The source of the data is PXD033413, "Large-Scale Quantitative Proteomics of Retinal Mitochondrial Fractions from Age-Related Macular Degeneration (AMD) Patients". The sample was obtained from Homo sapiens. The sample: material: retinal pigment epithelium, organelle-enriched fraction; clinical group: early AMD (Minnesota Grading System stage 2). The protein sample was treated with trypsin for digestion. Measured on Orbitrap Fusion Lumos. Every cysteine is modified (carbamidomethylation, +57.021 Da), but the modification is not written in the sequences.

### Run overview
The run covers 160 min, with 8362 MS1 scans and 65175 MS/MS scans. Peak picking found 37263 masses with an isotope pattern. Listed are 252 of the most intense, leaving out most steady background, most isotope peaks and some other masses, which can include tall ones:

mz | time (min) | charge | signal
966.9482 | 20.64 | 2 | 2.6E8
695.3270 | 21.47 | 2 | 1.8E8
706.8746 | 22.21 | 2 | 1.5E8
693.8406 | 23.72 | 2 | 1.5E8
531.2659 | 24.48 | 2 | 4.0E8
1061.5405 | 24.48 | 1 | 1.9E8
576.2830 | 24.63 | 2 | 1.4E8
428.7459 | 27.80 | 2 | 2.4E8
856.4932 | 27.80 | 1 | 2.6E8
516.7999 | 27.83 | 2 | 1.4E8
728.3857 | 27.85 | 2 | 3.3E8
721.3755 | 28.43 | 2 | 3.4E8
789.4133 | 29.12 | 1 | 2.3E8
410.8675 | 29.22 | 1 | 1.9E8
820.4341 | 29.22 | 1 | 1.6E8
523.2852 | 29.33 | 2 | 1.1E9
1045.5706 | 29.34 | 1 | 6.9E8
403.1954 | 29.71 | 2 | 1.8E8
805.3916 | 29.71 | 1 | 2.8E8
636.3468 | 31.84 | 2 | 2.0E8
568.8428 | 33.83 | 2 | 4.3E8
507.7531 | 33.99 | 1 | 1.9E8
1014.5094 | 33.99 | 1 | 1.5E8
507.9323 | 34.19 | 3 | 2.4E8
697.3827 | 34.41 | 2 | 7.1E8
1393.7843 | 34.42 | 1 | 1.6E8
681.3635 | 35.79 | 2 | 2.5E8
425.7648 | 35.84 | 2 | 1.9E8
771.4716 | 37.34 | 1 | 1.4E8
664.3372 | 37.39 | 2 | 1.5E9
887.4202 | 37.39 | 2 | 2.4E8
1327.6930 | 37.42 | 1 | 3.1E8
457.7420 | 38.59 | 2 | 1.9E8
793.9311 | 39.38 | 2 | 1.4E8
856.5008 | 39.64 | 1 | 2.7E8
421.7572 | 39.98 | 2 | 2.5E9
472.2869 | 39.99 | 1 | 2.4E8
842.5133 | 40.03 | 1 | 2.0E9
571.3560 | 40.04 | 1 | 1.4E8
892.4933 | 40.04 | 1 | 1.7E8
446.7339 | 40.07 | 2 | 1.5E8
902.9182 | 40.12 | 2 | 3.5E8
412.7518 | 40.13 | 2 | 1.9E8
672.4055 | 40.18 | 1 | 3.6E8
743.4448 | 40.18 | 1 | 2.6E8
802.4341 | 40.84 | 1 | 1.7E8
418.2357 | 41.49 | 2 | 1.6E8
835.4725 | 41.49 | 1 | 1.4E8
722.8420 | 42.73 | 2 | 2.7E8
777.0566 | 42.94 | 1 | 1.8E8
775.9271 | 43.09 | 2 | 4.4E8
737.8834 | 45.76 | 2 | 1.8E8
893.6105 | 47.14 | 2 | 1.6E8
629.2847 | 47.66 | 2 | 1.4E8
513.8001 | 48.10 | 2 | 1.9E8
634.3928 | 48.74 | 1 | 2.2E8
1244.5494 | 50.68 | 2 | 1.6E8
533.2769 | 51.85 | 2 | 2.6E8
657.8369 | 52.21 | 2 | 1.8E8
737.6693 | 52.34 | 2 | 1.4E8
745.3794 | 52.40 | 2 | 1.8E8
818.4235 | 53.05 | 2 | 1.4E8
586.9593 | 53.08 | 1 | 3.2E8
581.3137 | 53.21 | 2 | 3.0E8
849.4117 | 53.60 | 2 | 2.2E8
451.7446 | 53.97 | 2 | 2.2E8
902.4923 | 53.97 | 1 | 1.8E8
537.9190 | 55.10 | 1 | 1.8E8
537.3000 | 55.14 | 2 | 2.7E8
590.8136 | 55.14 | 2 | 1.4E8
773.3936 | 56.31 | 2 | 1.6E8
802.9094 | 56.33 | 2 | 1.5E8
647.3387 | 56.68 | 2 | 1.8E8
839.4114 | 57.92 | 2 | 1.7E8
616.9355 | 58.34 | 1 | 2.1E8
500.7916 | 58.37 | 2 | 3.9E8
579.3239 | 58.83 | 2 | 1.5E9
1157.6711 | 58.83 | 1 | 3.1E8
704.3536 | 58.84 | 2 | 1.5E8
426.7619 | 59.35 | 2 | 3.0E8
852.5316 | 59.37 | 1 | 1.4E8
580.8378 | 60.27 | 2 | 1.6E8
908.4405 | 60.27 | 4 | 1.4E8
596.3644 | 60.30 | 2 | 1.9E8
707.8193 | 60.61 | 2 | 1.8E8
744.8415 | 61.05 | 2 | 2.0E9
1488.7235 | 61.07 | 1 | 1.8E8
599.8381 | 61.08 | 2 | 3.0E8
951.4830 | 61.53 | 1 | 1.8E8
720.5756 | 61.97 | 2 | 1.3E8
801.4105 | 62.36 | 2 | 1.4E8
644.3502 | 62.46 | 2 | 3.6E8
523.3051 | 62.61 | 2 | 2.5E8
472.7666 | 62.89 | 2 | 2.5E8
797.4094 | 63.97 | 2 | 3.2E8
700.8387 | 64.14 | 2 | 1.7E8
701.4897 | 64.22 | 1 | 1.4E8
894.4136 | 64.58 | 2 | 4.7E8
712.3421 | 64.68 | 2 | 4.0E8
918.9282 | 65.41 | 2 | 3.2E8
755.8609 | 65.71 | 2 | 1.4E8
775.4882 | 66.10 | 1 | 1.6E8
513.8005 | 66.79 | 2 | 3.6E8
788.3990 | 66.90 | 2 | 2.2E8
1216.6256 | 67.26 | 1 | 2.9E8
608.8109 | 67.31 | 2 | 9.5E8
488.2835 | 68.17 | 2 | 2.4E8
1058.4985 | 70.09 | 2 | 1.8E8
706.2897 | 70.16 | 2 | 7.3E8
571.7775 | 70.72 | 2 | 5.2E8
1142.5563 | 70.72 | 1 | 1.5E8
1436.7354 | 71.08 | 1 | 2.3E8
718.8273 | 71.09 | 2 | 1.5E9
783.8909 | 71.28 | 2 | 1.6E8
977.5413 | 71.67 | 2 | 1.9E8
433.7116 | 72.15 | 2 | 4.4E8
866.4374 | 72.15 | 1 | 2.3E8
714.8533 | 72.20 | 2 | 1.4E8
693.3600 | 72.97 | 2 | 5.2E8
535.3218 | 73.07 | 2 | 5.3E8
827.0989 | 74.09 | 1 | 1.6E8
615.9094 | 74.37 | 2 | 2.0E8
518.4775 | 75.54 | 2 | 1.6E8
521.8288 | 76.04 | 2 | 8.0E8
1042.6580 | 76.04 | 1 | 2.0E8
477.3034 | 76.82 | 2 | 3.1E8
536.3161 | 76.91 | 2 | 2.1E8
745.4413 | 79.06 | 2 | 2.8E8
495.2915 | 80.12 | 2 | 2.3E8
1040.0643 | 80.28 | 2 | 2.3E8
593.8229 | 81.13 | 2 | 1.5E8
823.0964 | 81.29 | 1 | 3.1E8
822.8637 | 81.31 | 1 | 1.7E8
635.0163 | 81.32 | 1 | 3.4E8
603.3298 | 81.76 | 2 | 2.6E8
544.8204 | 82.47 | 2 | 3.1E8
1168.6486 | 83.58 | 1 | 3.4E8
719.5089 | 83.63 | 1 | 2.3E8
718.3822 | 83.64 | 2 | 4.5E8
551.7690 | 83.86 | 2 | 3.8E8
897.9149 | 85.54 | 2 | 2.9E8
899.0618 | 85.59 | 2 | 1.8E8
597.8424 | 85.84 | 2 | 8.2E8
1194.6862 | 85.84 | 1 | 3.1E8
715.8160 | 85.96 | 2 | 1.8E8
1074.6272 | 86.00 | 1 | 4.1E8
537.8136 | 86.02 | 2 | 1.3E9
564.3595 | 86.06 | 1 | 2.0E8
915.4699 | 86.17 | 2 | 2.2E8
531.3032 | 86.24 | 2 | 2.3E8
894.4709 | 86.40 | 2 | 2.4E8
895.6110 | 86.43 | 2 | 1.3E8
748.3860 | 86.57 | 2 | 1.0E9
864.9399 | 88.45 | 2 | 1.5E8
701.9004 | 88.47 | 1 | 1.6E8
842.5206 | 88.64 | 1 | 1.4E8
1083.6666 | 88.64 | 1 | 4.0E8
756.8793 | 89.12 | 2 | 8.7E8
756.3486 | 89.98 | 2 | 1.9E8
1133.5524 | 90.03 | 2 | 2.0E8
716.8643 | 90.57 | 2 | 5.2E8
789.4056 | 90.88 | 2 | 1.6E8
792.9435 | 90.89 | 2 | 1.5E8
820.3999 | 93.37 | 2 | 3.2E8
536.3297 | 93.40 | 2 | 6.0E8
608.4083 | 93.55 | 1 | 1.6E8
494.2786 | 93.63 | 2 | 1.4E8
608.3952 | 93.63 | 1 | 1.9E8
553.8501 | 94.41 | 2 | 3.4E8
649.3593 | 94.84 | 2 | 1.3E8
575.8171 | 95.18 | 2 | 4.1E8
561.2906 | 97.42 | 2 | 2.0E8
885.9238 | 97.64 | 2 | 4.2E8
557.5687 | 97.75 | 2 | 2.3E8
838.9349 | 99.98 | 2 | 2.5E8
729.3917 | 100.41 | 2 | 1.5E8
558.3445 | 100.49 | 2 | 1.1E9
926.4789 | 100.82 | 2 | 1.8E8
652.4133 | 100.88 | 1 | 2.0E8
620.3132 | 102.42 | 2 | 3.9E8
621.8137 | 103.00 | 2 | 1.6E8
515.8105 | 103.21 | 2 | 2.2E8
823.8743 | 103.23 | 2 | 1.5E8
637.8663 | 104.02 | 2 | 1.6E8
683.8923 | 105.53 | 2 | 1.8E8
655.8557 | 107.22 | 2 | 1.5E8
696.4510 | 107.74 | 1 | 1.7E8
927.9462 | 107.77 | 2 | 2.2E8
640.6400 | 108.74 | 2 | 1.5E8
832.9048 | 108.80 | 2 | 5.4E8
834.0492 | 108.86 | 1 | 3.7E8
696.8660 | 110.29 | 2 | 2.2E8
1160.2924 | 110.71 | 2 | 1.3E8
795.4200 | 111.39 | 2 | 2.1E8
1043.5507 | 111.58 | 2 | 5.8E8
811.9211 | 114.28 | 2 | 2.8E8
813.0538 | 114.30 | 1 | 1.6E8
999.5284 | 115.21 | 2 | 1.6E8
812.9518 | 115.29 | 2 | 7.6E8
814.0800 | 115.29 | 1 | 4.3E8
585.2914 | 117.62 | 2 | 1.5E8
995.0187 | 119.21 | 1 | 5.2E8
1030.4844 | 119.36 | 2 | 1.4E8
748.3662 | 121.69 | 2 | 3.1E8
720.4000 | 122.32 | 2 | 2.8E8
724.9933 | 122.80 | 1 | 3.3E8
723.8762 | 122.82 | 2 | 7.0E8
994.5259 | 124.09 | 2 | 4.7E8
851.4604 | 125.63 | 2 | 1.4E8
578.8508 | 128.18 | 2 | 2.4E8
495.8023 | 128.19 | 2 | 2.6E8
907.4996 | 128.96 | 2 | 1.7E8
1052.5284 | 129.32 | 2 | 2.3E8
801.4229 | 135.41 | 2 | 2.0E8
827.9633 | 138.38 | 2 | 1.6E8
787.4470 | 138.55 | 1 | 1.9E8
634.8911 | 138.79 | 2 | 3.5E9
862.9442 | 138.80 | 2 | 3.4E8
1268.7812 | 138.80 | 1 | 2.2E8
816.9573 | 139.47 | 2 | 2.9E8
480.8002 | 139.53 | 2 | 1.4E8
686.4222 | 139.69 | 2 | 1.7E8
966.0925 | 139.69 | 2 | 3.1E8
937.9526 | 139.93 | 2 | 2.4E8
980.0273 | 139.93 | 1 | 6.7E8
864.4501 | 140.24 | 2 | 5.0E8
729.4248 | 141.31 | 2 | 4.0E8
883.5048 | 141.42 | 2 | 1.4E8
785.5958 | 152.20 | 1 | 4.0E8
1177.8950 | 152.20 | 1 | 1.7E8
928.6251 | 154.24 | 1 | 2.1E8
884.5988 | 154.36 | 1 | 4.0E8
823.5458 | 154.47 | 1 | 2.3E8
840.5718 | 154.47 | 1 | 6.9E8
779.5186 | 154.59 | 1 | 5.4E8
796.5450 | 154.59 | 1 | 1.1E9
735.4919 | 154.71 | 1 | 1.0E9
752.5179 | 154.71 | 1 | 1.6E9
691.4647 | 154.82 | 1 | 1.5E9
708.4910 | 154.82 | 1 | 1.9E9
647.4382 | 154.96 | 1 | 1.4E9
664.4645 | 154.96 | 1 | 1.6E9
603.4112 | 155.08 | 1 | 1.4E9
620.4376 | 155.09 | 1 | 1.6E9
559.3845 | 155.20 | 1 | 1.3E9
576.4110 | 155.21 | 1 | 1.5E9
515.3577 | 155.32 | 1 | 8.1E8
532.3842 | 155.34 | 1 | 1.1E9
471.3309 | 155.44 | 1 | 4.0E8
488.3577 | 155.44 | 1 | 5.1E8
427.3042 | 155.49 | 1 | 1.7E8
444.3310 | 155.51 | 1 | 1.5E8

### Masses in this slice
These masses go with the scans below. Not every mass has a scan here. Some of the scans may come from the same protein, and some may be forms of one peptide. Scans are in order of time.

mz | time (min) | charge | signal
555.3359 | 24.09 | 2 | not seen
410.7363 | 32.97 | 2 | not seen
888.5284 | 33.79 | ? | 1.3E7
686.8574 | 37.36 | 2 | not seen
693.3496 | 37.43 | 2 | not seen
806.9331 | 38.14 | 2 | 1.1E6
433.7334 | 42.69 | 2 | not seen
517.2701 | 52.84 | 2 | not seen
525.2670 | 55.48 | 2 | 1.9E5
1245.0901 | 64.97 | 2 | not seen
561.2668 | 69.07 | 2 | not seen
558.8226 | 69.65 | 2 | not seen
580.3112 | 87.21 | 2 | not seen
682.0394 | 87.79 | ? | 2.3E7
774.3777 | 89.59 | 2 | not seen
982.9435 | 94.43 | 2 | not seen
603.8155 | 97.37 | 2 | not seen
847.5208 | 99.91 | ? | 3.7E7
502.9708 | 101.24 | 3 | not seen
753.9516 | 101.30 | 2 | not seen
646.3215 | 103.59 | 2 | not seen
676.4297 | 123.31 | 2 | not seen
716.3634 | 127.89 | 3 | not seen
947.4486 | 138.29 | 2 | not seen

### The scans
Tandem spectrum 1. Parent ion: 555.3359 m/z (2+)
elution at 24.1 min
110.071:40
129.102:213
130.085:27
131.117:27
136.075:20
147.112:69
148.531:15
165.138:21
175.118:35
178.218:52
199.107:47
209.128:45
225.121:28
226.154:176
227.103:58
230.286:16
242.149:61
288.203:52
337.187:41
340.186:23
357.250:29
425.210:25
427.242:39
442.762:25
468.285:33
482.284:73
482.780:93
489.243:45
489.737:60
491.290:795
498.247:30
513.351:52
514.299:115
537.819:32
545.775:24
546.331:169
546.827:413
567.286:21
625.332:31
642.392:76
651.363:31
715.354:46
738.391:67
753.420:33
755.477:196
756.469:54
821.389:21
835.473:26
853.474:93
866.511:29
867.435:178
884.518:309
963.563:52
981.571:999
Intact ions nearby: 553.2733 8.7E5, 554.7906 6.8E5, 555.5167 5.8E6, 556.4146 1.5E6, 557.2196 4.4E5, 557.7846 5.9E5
Fragment matches: {"147.112": "y1", "357.250": "y3", "513.351": "y4", "642.392": "y5", "755.477": "y6", "884.518": "y7", "442.762": "y7^2", "981.571": "y8", "491.290": "y8^2", "226.154": "b2", "468.285": "b4", "753.420": "b6", "963.563": "b8", "482.284": "b8^2", "129.102": "y1-18", "130.085": "y1-17", "866.511": "y7-18", "482.780": "y8-17^2", "209.128": "b2-17", "337.187": "b3-18", "546.331": "parent-18^2", "546.827": "parent-17^2", "199.107": "int. PE-28", "227.103": "int. PE", "340.186": "int. PEL", "625.332": "int. PELER"}
Best hit: KPELERPIK - secure, 99%

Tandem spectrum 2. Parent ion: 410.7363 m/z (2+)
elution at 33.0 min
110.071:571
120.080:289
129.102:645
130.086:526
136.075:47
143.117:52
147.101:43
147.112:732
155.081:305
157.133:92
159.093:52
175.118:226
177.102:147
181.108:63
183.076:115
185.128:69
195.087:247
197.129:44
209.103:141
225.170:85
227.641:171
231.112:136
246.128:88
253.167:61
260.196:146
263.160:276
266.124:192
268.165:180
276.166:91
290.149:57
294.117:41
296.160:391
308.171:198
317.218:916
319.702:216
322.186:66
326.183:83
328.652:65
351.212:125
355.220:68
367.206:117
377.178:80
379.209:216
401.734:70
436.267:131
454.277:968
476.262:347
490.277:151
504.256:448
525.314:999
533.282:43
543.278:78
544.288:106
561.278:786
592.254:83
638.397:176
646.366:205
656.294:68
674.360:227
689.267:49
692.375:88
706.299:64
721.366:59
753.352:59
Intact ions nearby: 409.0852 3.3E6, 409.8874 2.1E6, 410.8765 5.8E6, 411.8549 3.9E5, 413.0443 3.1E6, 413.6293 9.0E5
Fragment matches: {"147.112": "y1", "260.196": "y2", "317.218": "y3", "454.277": "y4", "227.641": "y4^2", "525.314": "y5", "263.160": "y5^2", "638.397": "y6", "319.702": "y6^2", "355.220": "y7^2", "183.076": "b2", "296.160": "b3", "504.256": "b5", "561.278": "b6", "674.360": "b7", "129.102": "y1-18", "130.086": "y1-17", "436.267": "y4-18", "155.081": "a2", "268.165": "a3", "476.262": "a5", "533.282": "a6", "646.366": "a7", "401.734": "parent-18^2", "157.133": "int. AL-28", "181.108": "int. AH-28", "185.128": "int. AL", "195.087": "int. HG", "209.103": "int. AH", "266.124": "int. AHG", "308.171": "int. HGL", "322.186": "int. LAH", "379.209": "int. LAHG", "110.071": "imm. H"}
Best hit: [-17.0265]-QALAHGLK - secure, 99%

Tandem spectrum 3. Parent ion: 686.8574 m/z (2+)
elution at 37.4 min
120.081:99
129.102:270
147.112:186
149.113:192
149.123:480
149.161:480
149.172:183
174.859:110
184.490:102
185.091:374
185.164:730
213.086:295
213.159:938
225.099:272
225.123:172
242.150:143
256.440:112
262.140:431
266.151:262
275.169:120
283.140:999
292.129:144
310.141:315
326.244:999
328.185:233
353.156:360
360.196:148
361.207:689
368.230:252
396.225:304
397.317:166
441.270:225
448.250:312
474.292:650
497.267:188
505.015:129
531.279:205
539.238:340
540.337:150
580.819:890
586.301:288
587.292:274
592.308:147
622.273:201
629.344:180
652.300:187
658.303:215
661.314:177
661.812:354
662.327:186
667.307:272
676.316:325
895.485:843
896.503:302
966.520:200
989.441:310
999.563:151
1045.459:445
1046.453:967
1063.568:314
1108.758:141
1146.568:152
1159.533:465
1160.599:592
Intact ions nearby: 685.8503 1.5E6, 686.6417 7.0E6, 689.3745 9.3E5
Fragment matches: {"147.112": "y1", "531.279": "y5", "895.485": "y9", "448.250": "y9^2", "966.520": "y10", "1063.568": "y11", "580.819": "y12^2", "629.344": "y13^2", "213.086": "b2", "310.141": "b3", "129.102": "y1-18", "292.129": "b3-18", "185.091": "a2"}
Best hit: DPPPAPPVAPASEK - secure, 99%

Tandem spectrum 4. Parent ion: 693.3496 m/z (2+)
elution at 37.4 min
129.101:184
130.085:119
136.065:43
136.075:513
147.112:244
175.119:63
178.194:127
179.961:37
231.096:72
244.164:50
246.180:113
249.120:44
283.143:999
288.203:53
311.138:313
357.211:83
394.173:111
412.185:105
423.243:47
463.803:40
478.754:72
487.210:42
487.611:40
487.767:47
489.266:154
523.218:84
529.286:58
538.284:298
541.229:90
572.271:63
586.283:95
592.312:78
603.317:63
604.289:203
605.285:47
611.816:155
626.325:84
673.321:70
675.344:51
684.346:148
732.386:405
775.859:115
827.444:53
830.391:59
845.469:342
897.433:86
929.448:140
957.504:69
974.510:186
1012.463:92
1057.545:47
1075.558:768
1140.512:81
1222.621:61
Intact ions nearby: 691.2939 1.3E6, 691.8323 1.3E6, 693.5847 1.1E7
Fragment matches: {"147.112": "y1", "246.180": "y2", "489.266": "y4", "604.289": "y5", "732.386": "y6", "845.469": "y7", "423.243": "y7^2", "974.510": "y8", "1075.558": "y9", "538.284": "y9^2", "1222.621": "y10", "611.816": "y10^2", "311.138": "b2", "412.185": "b3", "541.229": "b4", "897.433": "b7", "1012.463": "b8", "1140.512": "b9", "129.101": "y1-18", "130.085": "y1-17", "357.211": "y3-17", "586.283": "y5-18", "478.754": "y8-18^2", "1057.545": "y9-18", "394.173": "b3-18", "523.218": "b4-18", "283.143": "a2", "684.346": "parent-18^2", "231.096": "int. TE", "249.120": "int. FT", "487.210": "int. KDDQ", "136.075": "imm. Y"}
Best hit: YFTELKDDQVK - secure, 99%

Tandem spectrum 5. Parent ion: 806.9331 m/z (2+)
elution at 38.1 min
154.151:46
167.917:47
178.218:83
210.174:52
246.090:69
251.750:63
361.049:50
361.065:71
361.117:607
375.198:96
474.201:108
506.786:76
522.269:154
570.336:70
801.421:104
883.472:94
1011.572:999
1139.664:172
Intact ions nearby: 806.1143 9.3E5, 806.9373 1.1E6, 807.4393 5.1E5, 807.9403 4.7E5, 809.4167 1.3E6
Fragment matches: {"1011.572": "y8", "1139.664": "y9", "570.336": "y9^2", "246.090": "b2", "361.117": "b3", "474.201": "b4"}
Best hit: MNDIKPIWQRPSK - probable, 90%

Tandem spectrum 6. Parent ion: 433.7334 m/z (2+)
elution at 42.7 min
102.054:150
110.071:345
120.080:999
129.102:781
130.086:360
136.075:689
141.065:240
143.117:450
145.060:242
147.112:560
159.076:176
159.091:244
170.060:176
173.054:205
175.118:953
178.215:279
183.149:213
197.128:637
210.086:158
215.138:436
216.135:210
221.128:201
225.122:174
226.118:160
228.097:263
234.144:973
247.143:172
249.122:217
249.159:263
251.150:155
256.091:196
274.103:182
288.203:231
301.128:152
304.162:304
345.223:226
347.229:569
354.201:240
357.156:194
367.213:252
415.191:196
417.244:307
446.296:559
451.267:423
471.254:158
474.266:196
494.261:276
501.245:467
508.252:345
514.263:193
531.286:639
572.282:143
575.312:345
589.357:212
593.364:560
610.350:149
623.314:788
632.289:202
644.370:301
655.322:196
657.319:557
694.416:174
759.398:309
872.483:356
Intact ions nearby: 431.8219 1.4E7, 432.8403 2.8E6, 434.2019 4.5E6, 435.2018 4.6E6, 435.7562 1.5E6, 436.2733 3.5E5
Fragment matches: {"147.112": "y1", "234.144": "y2", "347.229": "y3", "446.296": "y4", "593.364": "y5", "694.416": "y6", "173.054": "b2", "274.103": "b3", "129.102": "y1-18", "130.086": "y1-17", "216.135": "y2-18", "215.138": "y4-17^2", "367.213": "y7-18^2", "256.091": "b3-18", "145.060": "a2", "120.080": "imm. F"}
Best hit: DGTFVISK - secure, 99%

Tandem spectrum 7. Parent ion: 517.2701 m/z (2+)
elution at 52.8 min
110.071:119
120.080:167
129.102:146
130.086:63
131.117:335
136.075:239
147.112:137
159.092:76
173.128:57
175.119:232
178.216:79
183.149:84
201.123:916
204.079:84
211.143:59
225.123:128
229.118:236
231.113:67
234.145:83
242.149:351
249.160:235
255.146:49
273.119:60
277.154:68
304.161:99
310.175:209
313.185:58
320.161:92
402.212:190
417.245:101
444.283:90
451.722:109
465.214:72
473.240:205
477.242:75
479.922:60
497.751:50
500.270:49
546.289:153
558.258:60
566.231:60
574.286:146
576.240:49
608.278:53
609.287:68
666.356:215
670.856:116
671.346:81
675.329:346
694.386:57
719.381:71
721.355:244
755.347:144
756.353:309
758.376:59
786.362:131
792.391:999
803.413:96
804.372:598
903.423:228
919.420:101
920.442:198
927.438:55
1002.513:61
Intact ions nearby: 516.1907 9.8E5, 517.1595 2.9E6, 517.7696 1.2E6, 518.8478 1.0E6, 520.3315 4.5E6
Fragment matches: {"147.112": "y1", "310.175": "y2", "473.240": "y3", "574.286": "y4", "721.355": "y5", "792.391": "y6", "920.442": "y7", "242.149": "b2", "313.185": "b3", "129.102": "y1-18", "130.086": "y1-17", "903.423": "y7-17", "451.722": "y7-18^2", "225.123": "b2-17", "320.161": "int. AFT", "120.080": "imm. F", "136.075": "imm. Y"}
Best hit: LQAFTYYK - secure, 99%

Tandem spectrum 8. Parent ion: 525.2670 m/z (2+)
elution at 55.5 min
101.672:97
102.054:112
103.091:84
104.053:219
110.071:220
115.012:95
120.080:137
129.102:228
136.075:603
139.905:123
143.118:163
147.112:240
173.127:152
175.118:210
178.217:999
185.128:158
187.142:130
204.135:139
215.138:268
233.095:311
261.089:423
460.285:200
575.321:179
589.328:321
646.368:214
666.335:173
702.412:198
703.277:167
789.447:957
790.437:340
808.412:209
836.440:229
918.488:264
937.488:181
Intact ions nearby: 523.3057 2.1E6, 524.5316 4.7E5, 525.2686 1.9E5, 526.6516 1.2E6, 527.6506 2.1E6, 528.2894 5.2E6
Fragment matches: {"175.118": "y1", "460.285": "y4", "589.328": "y5", "702.412": "y6", "789.447": "y7", "918.488": "y8", "261.089": "b2", "233.095": "a2", "102.054": "imm. E", "104.053": "imm. M"}
Best hit: MESLETALR - secure, 99%

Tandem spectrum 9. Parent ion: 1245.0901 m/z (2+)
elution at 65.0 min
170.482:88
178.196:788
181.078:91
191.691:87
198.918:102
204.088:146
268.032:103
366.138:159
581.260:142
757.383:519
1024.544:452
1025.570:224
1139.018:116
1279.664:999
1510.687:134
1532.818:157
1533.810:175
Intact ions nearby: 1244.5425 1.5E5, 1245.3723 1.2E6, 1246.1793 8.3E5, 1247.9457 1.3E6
Fragment matches: {"757.383": "y8", "1024.544": "y11", "1279.664": "y14", "1532.818": "y17", "581.260": "int. PDDGPV", "1533.810": "y17 M+1"}
Best hit: LSQADDPDDGPVPGTPGLPGSTGNPK - uncertain, 60%

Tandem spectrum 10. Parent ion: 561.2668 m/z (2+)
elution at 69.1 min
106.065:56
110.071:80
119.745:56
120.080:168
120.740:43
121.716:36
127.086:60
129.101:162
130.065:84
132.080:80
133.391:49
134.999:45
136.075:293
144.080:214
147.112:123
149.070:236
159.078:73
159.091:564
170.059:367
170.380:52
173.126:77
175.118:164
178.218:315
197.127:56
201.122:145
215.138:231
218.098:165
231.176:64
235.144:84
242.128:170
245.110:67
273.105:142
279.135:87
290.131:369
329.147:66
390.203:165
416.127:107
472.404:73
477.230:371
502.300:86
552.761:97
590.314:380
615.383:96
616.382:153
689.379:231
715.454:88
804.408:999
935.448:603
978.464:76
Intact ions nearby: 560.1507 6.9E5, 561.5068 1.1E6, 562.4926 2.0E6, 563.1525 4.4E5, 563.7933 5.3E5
Fragment matches: {"147.112": "y1", "390.203": "y4", "477.230": "y5", "590.314": "y6", "689.379": "y7", "804.408": "y8", "935.448": "y9", "129.101": "y1-18", "290.131": "a2", "552.761": "parent-17^2", "173.126": "int. LS-28", "201.122": "int. LS", "159.091": "imm. W"}
Best hit: WMDVLSGGEK - secure, 99%

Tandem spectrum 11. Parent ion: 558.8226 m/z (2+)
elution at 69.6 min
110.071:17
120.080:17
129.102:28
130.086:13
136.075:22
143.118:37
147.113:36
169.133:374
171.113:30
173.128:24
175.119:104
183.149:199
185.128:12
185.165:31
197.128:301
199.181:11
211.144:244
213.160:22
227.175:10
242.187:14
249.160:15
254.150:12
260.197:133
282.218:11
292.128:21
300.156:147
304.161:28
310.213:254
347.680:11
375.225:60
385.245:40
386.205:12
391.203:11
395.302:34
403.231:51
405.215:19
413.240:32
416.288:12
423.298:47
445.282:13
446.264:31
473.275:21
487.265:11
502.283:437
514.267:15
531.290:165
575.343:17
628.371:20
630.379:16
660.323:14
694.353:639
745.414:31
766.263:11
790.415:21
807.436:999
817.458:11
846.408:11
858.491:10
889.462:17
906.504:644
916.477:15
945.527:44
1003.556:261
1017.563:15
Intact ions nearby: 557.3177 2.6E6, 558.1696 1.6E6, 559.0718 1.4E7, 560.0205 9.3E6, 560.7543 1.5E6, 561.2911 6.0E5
Fragment matches: {"175.119": "y1", "304.161": "y2", "403.231": "y3", "531.290": "y4", "694.353": "y5", "347.680": "y5^2", "807.436": "y6", "906.504": "y7", "1003.556": "y8", "502.283": "y8^2", "211.144": "b2", "310.213": "b3", "423.298": "b4", "386.205": "y3-17", "514.267": "y4-17", "790.415": "y6-17", "183.149": "a2", "282.218": "a3", "395.302": "a4", "169.133": "int. PV-28", "185.165": "int. VL-28", "197.128": "int. PV", "213.160": "int. VL", "292.128": "int. YQ", "405.215": "int. LYQ", "473.275": "int. PVLY", "136.075": "imm. Y"}
Best hit: LPVLYQVER - secure, 99%

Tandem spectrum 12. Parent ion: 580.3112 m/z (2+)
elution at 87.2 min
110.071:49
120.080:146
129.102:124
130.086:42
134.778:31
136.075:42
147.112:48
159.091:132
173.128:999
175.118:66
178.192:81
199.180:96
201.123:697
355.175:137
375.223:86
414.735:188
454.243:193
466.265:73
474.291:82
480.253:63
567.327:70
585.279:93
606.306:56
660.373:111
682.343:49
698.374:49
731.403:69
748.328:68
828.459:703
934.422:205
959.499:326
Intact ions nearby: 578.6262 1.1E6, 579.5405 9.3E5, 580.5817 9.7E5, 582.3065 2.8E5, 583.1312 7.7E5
Fragment matches: {"147.112": "y1", "375.223": "y3", "474.291": "y4", "660.373": "y5", "731.403": "y6", "828.459": "y7", "414.735": "y7^2", "959.499": "y8", "480.253": "y8^2", "201.123": "b2", "129.102": "y1-18", "130.086": "y1-17", "173.128": "a2", "355.175": "int. PAW", "454.243": "int. PAWV", "567.327": "int. PAWVI", "159.091": "imm. W"}
Best hit: TVMPAWVIDK - secure, 99%

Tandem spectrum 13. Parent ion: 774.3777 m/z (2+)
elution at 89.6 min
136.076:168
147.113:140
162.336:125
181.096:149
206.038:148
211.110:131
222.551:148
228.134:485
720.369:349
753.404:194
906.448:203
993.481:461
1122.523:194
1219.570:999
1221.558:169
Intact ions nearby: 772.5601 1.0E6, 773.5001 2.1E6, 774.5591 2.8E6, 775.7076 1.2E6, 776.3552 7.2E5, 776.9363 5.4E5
Fragment matches: {"720.369": "y6", "906.448": "y7", "993.481": "y8", "1122.523": "y9", "1219.570": "y10", "228.134": "b2", "211.110": "b2-17"}
Best hit: LNTPESWMVESVR - secure, 99%

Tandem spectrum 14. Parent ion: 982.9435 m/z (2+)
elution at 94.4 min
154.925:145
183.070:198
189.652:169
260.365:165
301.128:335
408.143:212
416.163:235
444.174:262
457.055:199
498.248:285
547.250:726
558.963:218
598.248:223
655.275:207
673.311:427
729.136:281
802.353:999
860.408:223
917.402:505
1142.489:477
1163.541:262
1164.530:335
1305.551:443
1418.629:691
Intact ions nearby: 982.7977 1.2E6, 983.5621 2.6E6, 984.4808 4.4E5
Fragment matches: {"547.250": "y4", "1163.541": "y9", "673.311": "b6", "802.353": "b7", "1142.489": "b10", "1305.551": "b11", "1418.629": "b12", "917.402": "b15^2", "301.128": "int. HY"}
Best hit: VAMSHFEPNEYIHYDL - probable, 90%

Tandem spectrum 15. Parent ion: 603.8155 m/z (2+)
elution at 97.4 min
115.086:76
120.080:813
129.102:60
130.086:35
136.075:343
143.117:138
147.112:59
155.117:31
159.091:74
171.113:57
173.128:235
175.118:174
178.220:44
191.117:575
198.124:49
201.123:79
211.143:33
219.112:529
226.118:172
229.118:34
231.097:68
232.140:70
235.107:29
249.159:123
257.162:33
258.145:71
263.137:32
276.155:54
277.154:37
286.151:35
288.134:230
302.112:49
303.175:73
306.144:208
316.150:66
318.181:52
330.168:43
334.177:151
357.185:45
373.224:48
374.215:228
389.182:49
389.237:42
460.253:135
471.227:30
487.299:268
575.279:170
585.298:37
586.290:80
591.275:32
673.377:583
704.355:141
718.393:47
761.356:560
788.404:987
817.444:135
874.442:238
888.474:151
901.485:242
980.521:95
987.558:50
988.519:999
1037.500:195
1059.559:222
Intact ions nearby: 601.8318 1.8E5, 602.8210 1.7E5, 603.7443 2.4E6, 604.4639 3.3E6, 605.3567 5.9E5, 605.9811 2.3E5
Fragment matches: {"175.118": "y1", "303.175": "y2", "374.215": "y3", "487.299": "y4", "673.377": "y5", "788.404": "y6", "901.485": "y7", "988.519": "y8", "1059.559": "y9", "219.112": "b2", "306.144": "b3", "286.151": "y2-17", "357.185": "y3-17", "288.134": "b3-18", "191.117": "a2", "173.128": "int. SI-28", "201.123": "int. SI", "229.118": "int. ID", "302.112": "int. DW", "316.150": "int. SID", "120.080": "imm. F", "159.091": "imm. W"}
Best hit: FASIDWLAQR - secure, 99%

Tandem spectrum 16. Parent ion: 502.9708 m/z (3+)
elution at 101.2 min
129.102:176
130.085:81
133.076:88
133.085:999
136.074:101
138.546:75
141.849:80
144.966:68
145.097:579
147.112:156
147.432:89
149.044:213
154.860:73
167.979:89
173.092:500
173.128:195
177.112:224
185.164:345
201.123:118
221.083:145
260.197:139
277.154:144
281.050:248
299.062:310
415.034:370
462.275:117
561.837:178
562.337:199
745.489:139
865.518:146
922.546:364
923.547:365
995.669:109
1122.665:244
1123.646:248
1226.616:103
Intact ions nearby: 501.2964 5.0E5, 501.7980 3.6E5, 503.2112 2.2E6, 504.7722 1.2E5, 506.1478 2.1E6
Fragment matches: {"147.112": "y1", "260.197": "y2", "865.518": "y7", "922.546": "y8", "1122.665": "y10", "561.837": "y10^2", "173.092": "b2", "129.102": "y1-18", "130.085": "y1-17", "145.097": "a2", "562.337": "y10^2 M+1", "923.547": "y8 M+1"}
Best hit: TAVISIGNQLLHLK - probable, 90%

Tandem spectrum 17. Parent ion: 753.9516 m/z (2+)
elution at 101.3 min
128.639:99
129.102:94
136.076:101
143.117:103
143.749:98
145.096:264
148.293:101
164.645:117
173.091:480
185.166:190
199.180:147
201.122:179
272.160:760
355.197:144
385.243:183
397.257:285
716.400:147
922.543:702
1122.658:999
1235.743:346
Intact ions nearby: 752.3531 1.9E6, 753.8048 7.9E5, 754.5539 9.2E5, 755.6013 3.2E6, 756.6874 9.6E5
The same neutral mass as scan 16, in a different charge state and at about the same time. The peaks in common include that scan's b2, y8 and y10.
Fragment matches: {"397.257": "y3", "922.543": "y8", "1122.658": "y10", "1235.743": "y11", "173.091": "b2", "272.160": "b3", "385.243": "b4", "129.102": "y1-18", "145.096": "a2", "201.122": "int. IS"}
Best hit: TAVISIGNQLLHLK - probable, 90%

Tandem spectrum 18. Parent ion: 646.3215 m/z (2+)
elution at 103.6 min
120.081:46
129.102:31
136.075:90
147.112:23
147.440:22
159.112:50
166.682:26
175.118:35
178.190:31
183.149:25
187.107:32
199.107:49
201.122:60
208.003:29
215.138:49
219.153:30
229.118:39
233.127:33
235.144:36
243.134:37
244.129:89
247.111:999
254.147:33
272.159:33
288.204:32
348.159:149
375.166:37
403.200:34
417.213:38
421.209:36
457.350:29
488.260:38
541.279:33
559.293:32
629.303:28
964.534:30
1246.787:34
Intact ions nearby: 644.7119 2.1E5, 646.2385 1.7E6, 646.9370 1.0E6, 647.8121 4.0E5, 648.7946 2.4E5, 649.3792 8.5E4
Fragment matches: {"247.111": "y2", "348.159": "y3", "187.107": "b2", "244.129": "b3", "375.166": "b4", "488.260": "b5", "559.293": "b6", "541.279": "b6-18", "159.112": "a2", "199.107": "int. TP", "215.138": "int. IT", "272.159": "int. TGI"}
Best hit: SVGMIAGGTGITPM - secure, 99%

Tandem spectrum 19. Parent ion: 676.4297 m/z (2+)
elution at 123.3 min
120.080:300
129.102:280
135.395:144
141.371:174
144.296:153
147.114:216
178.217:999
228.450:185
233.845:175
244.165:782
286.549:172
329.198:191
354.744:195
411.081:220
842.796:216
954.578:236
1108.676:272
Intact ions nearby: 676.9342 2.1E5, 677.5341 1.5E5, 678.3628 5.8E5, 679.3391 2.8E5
Fragment matches: {"147.114": "y1", "244.165": "y2", "954.578": "y8", "1108.676": "b10", "129.102": "y1-18"}
Best hit: KGIVLLEELLPK - probable, 90%

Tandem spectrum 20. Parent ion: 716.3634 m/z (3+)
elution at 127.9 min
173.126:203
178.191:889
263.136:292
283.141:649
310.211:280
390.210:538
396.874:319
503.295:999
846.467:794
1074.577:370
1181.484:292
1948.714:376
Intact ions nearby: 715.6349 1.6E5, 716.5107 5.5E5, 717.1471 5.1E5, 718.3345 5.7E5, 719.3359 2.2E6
Fragment matches: {"390.210": "y3", "503.295": "y4", "846.467": "y7", "1074.577": "y9", "283.141": "b3-18"}
Best hit: VNSVSSGLAEEDLETLLQSR - uncertain, 60%

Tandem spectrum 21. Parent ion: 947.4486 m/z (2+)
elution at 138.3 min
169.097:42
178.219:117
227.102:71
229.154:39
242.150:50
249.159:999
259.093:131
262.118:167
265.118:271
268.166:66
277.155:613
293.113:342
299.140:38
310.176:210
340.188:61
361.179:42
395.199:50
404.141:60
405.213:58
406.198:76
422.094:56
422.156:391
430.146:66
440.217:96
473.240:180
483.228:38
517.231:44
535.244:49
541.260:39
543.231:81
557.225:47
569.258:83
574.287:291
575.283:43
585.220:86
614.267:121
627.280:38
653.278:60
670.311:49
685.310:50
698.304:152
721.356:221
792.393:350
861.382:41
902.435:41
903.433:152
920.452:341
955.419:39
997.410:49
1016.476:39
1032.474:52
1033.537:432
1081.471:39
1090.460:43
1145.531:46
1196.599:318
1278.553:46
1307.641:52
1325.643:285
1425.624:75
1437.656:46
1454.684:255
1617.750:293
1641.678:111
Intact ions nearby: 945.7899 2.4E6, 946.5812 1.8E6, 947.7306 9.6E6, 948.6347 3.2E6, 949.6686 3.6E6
Relative to scan 7, this peptide measures about 860.36 Da heavier. Recurring here: that scan's y2, y3, y4, y5, y6 and y7.
Fragment matches: {"310.176": "y2", "473.240": "y3", "574.287": "y4", "721.356": "y5", "792.393": "y6", "920.452": "y7", "1033.537": "y8", "1196.599": "y9", "1325.643": "y10", "1454.684": "y11", "1617.750": "y12", "277.155": "b2", "440.217": "b3", "569.258": "b4", "698.304": "b5", "902.435": "y7-18", "903.433": "y7-17", "1307.641": "y10-18", "1437.656": "y11-17", "249.159": "a2", "670.311": "a5", "242.150": "int. LQ", "259.093": "int. EE", "265.118": "int. TY", "293.113": "int. YE", "405.213": "int. YLQ", "406.198": "int. LYE", "422.156": "int. YEE", "535.244": "int. LYEE", "585.220": "int. YEEY"}
Best hit: YLYEEYLQAFTYYK - secure, 99%

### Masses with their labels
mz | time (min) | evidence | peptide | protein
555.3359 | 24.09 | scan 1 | KPELERPIK | SLC7A5
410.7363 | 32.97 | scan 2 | [-17.0265]-QALAHGLK | ACO2
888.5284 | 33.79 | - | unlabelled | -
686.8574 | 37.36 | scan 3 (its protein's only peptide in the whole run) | DPPPAPPVAPASEK | OPA3 (rests on one peptide)
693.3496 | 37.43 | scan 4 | YFTELKDDQVK | HK1
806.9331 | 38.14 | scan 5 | MNDIKPIWQRPSK | HSP90B1
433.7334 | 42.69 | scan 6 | DGTFVISK | PTPMT1
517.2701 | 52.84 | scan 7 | LQAFTYYK | ABCD3
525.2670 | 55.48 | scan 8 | MESLETALR | SYNE2
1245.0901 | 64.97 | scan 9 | LSQADDPDDGPVPGTPGLPGSTGNPK (uncertain) | SPNS1, if the peptide is right
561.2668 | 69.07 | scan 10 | WMDVLSGGEK | ABCD3
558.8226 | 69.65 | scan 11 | LPVLYQVER | ACOT8
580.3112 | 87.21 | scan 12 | TVMPAWVIDK | RTN4IP1
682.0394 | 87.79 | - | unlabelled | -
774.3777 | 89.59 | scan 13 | LNTPESWMVESVR | UGGT1
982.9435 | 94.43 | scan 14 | VAMSHFEPNEYIHYDL | ACO2
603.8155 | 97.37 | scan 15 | FASIDWLAQR | LSS
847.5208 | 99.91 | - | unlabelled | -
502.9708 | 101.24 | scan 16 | TAVISIGNQLLHLK | SYNE2
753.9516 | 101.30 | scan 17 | TAVISIGNQLLHLK | SYNE2
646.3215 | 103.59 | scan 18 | SVGMIAGGTGITPM | CYB5R3
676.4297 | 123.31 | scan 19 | KGIVLLEELLPK | FIS1
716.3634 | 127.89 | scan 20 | VNSVSSGLAEEDLETLLQSR (uncertain) | CLYBL, if the peptide is right
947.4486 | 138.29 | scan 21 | YLYEEYLQAFTYYK | ABCD3

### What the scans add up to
- Scans 2 and 14: 2 peptides of Aconitate hydratase, mitochondrial (ACO2, Q99798). These scans cover residues 32-47 and 402-409 of its 780 residues.
- Scans 7, 10 and 21: 3 peptides of ATP-binding cassette sub-family D member 3 (ABCD3, P28288). These scans cover residues 161-174 and 567-576 of its 659 residues.
- Scans 8, 16 and 17: 2 peptides of Nesprin-2 (SYNE2, Q8WXH0). These scans cover residues 1214-1222 and 5006-5019 of its 6885 residues.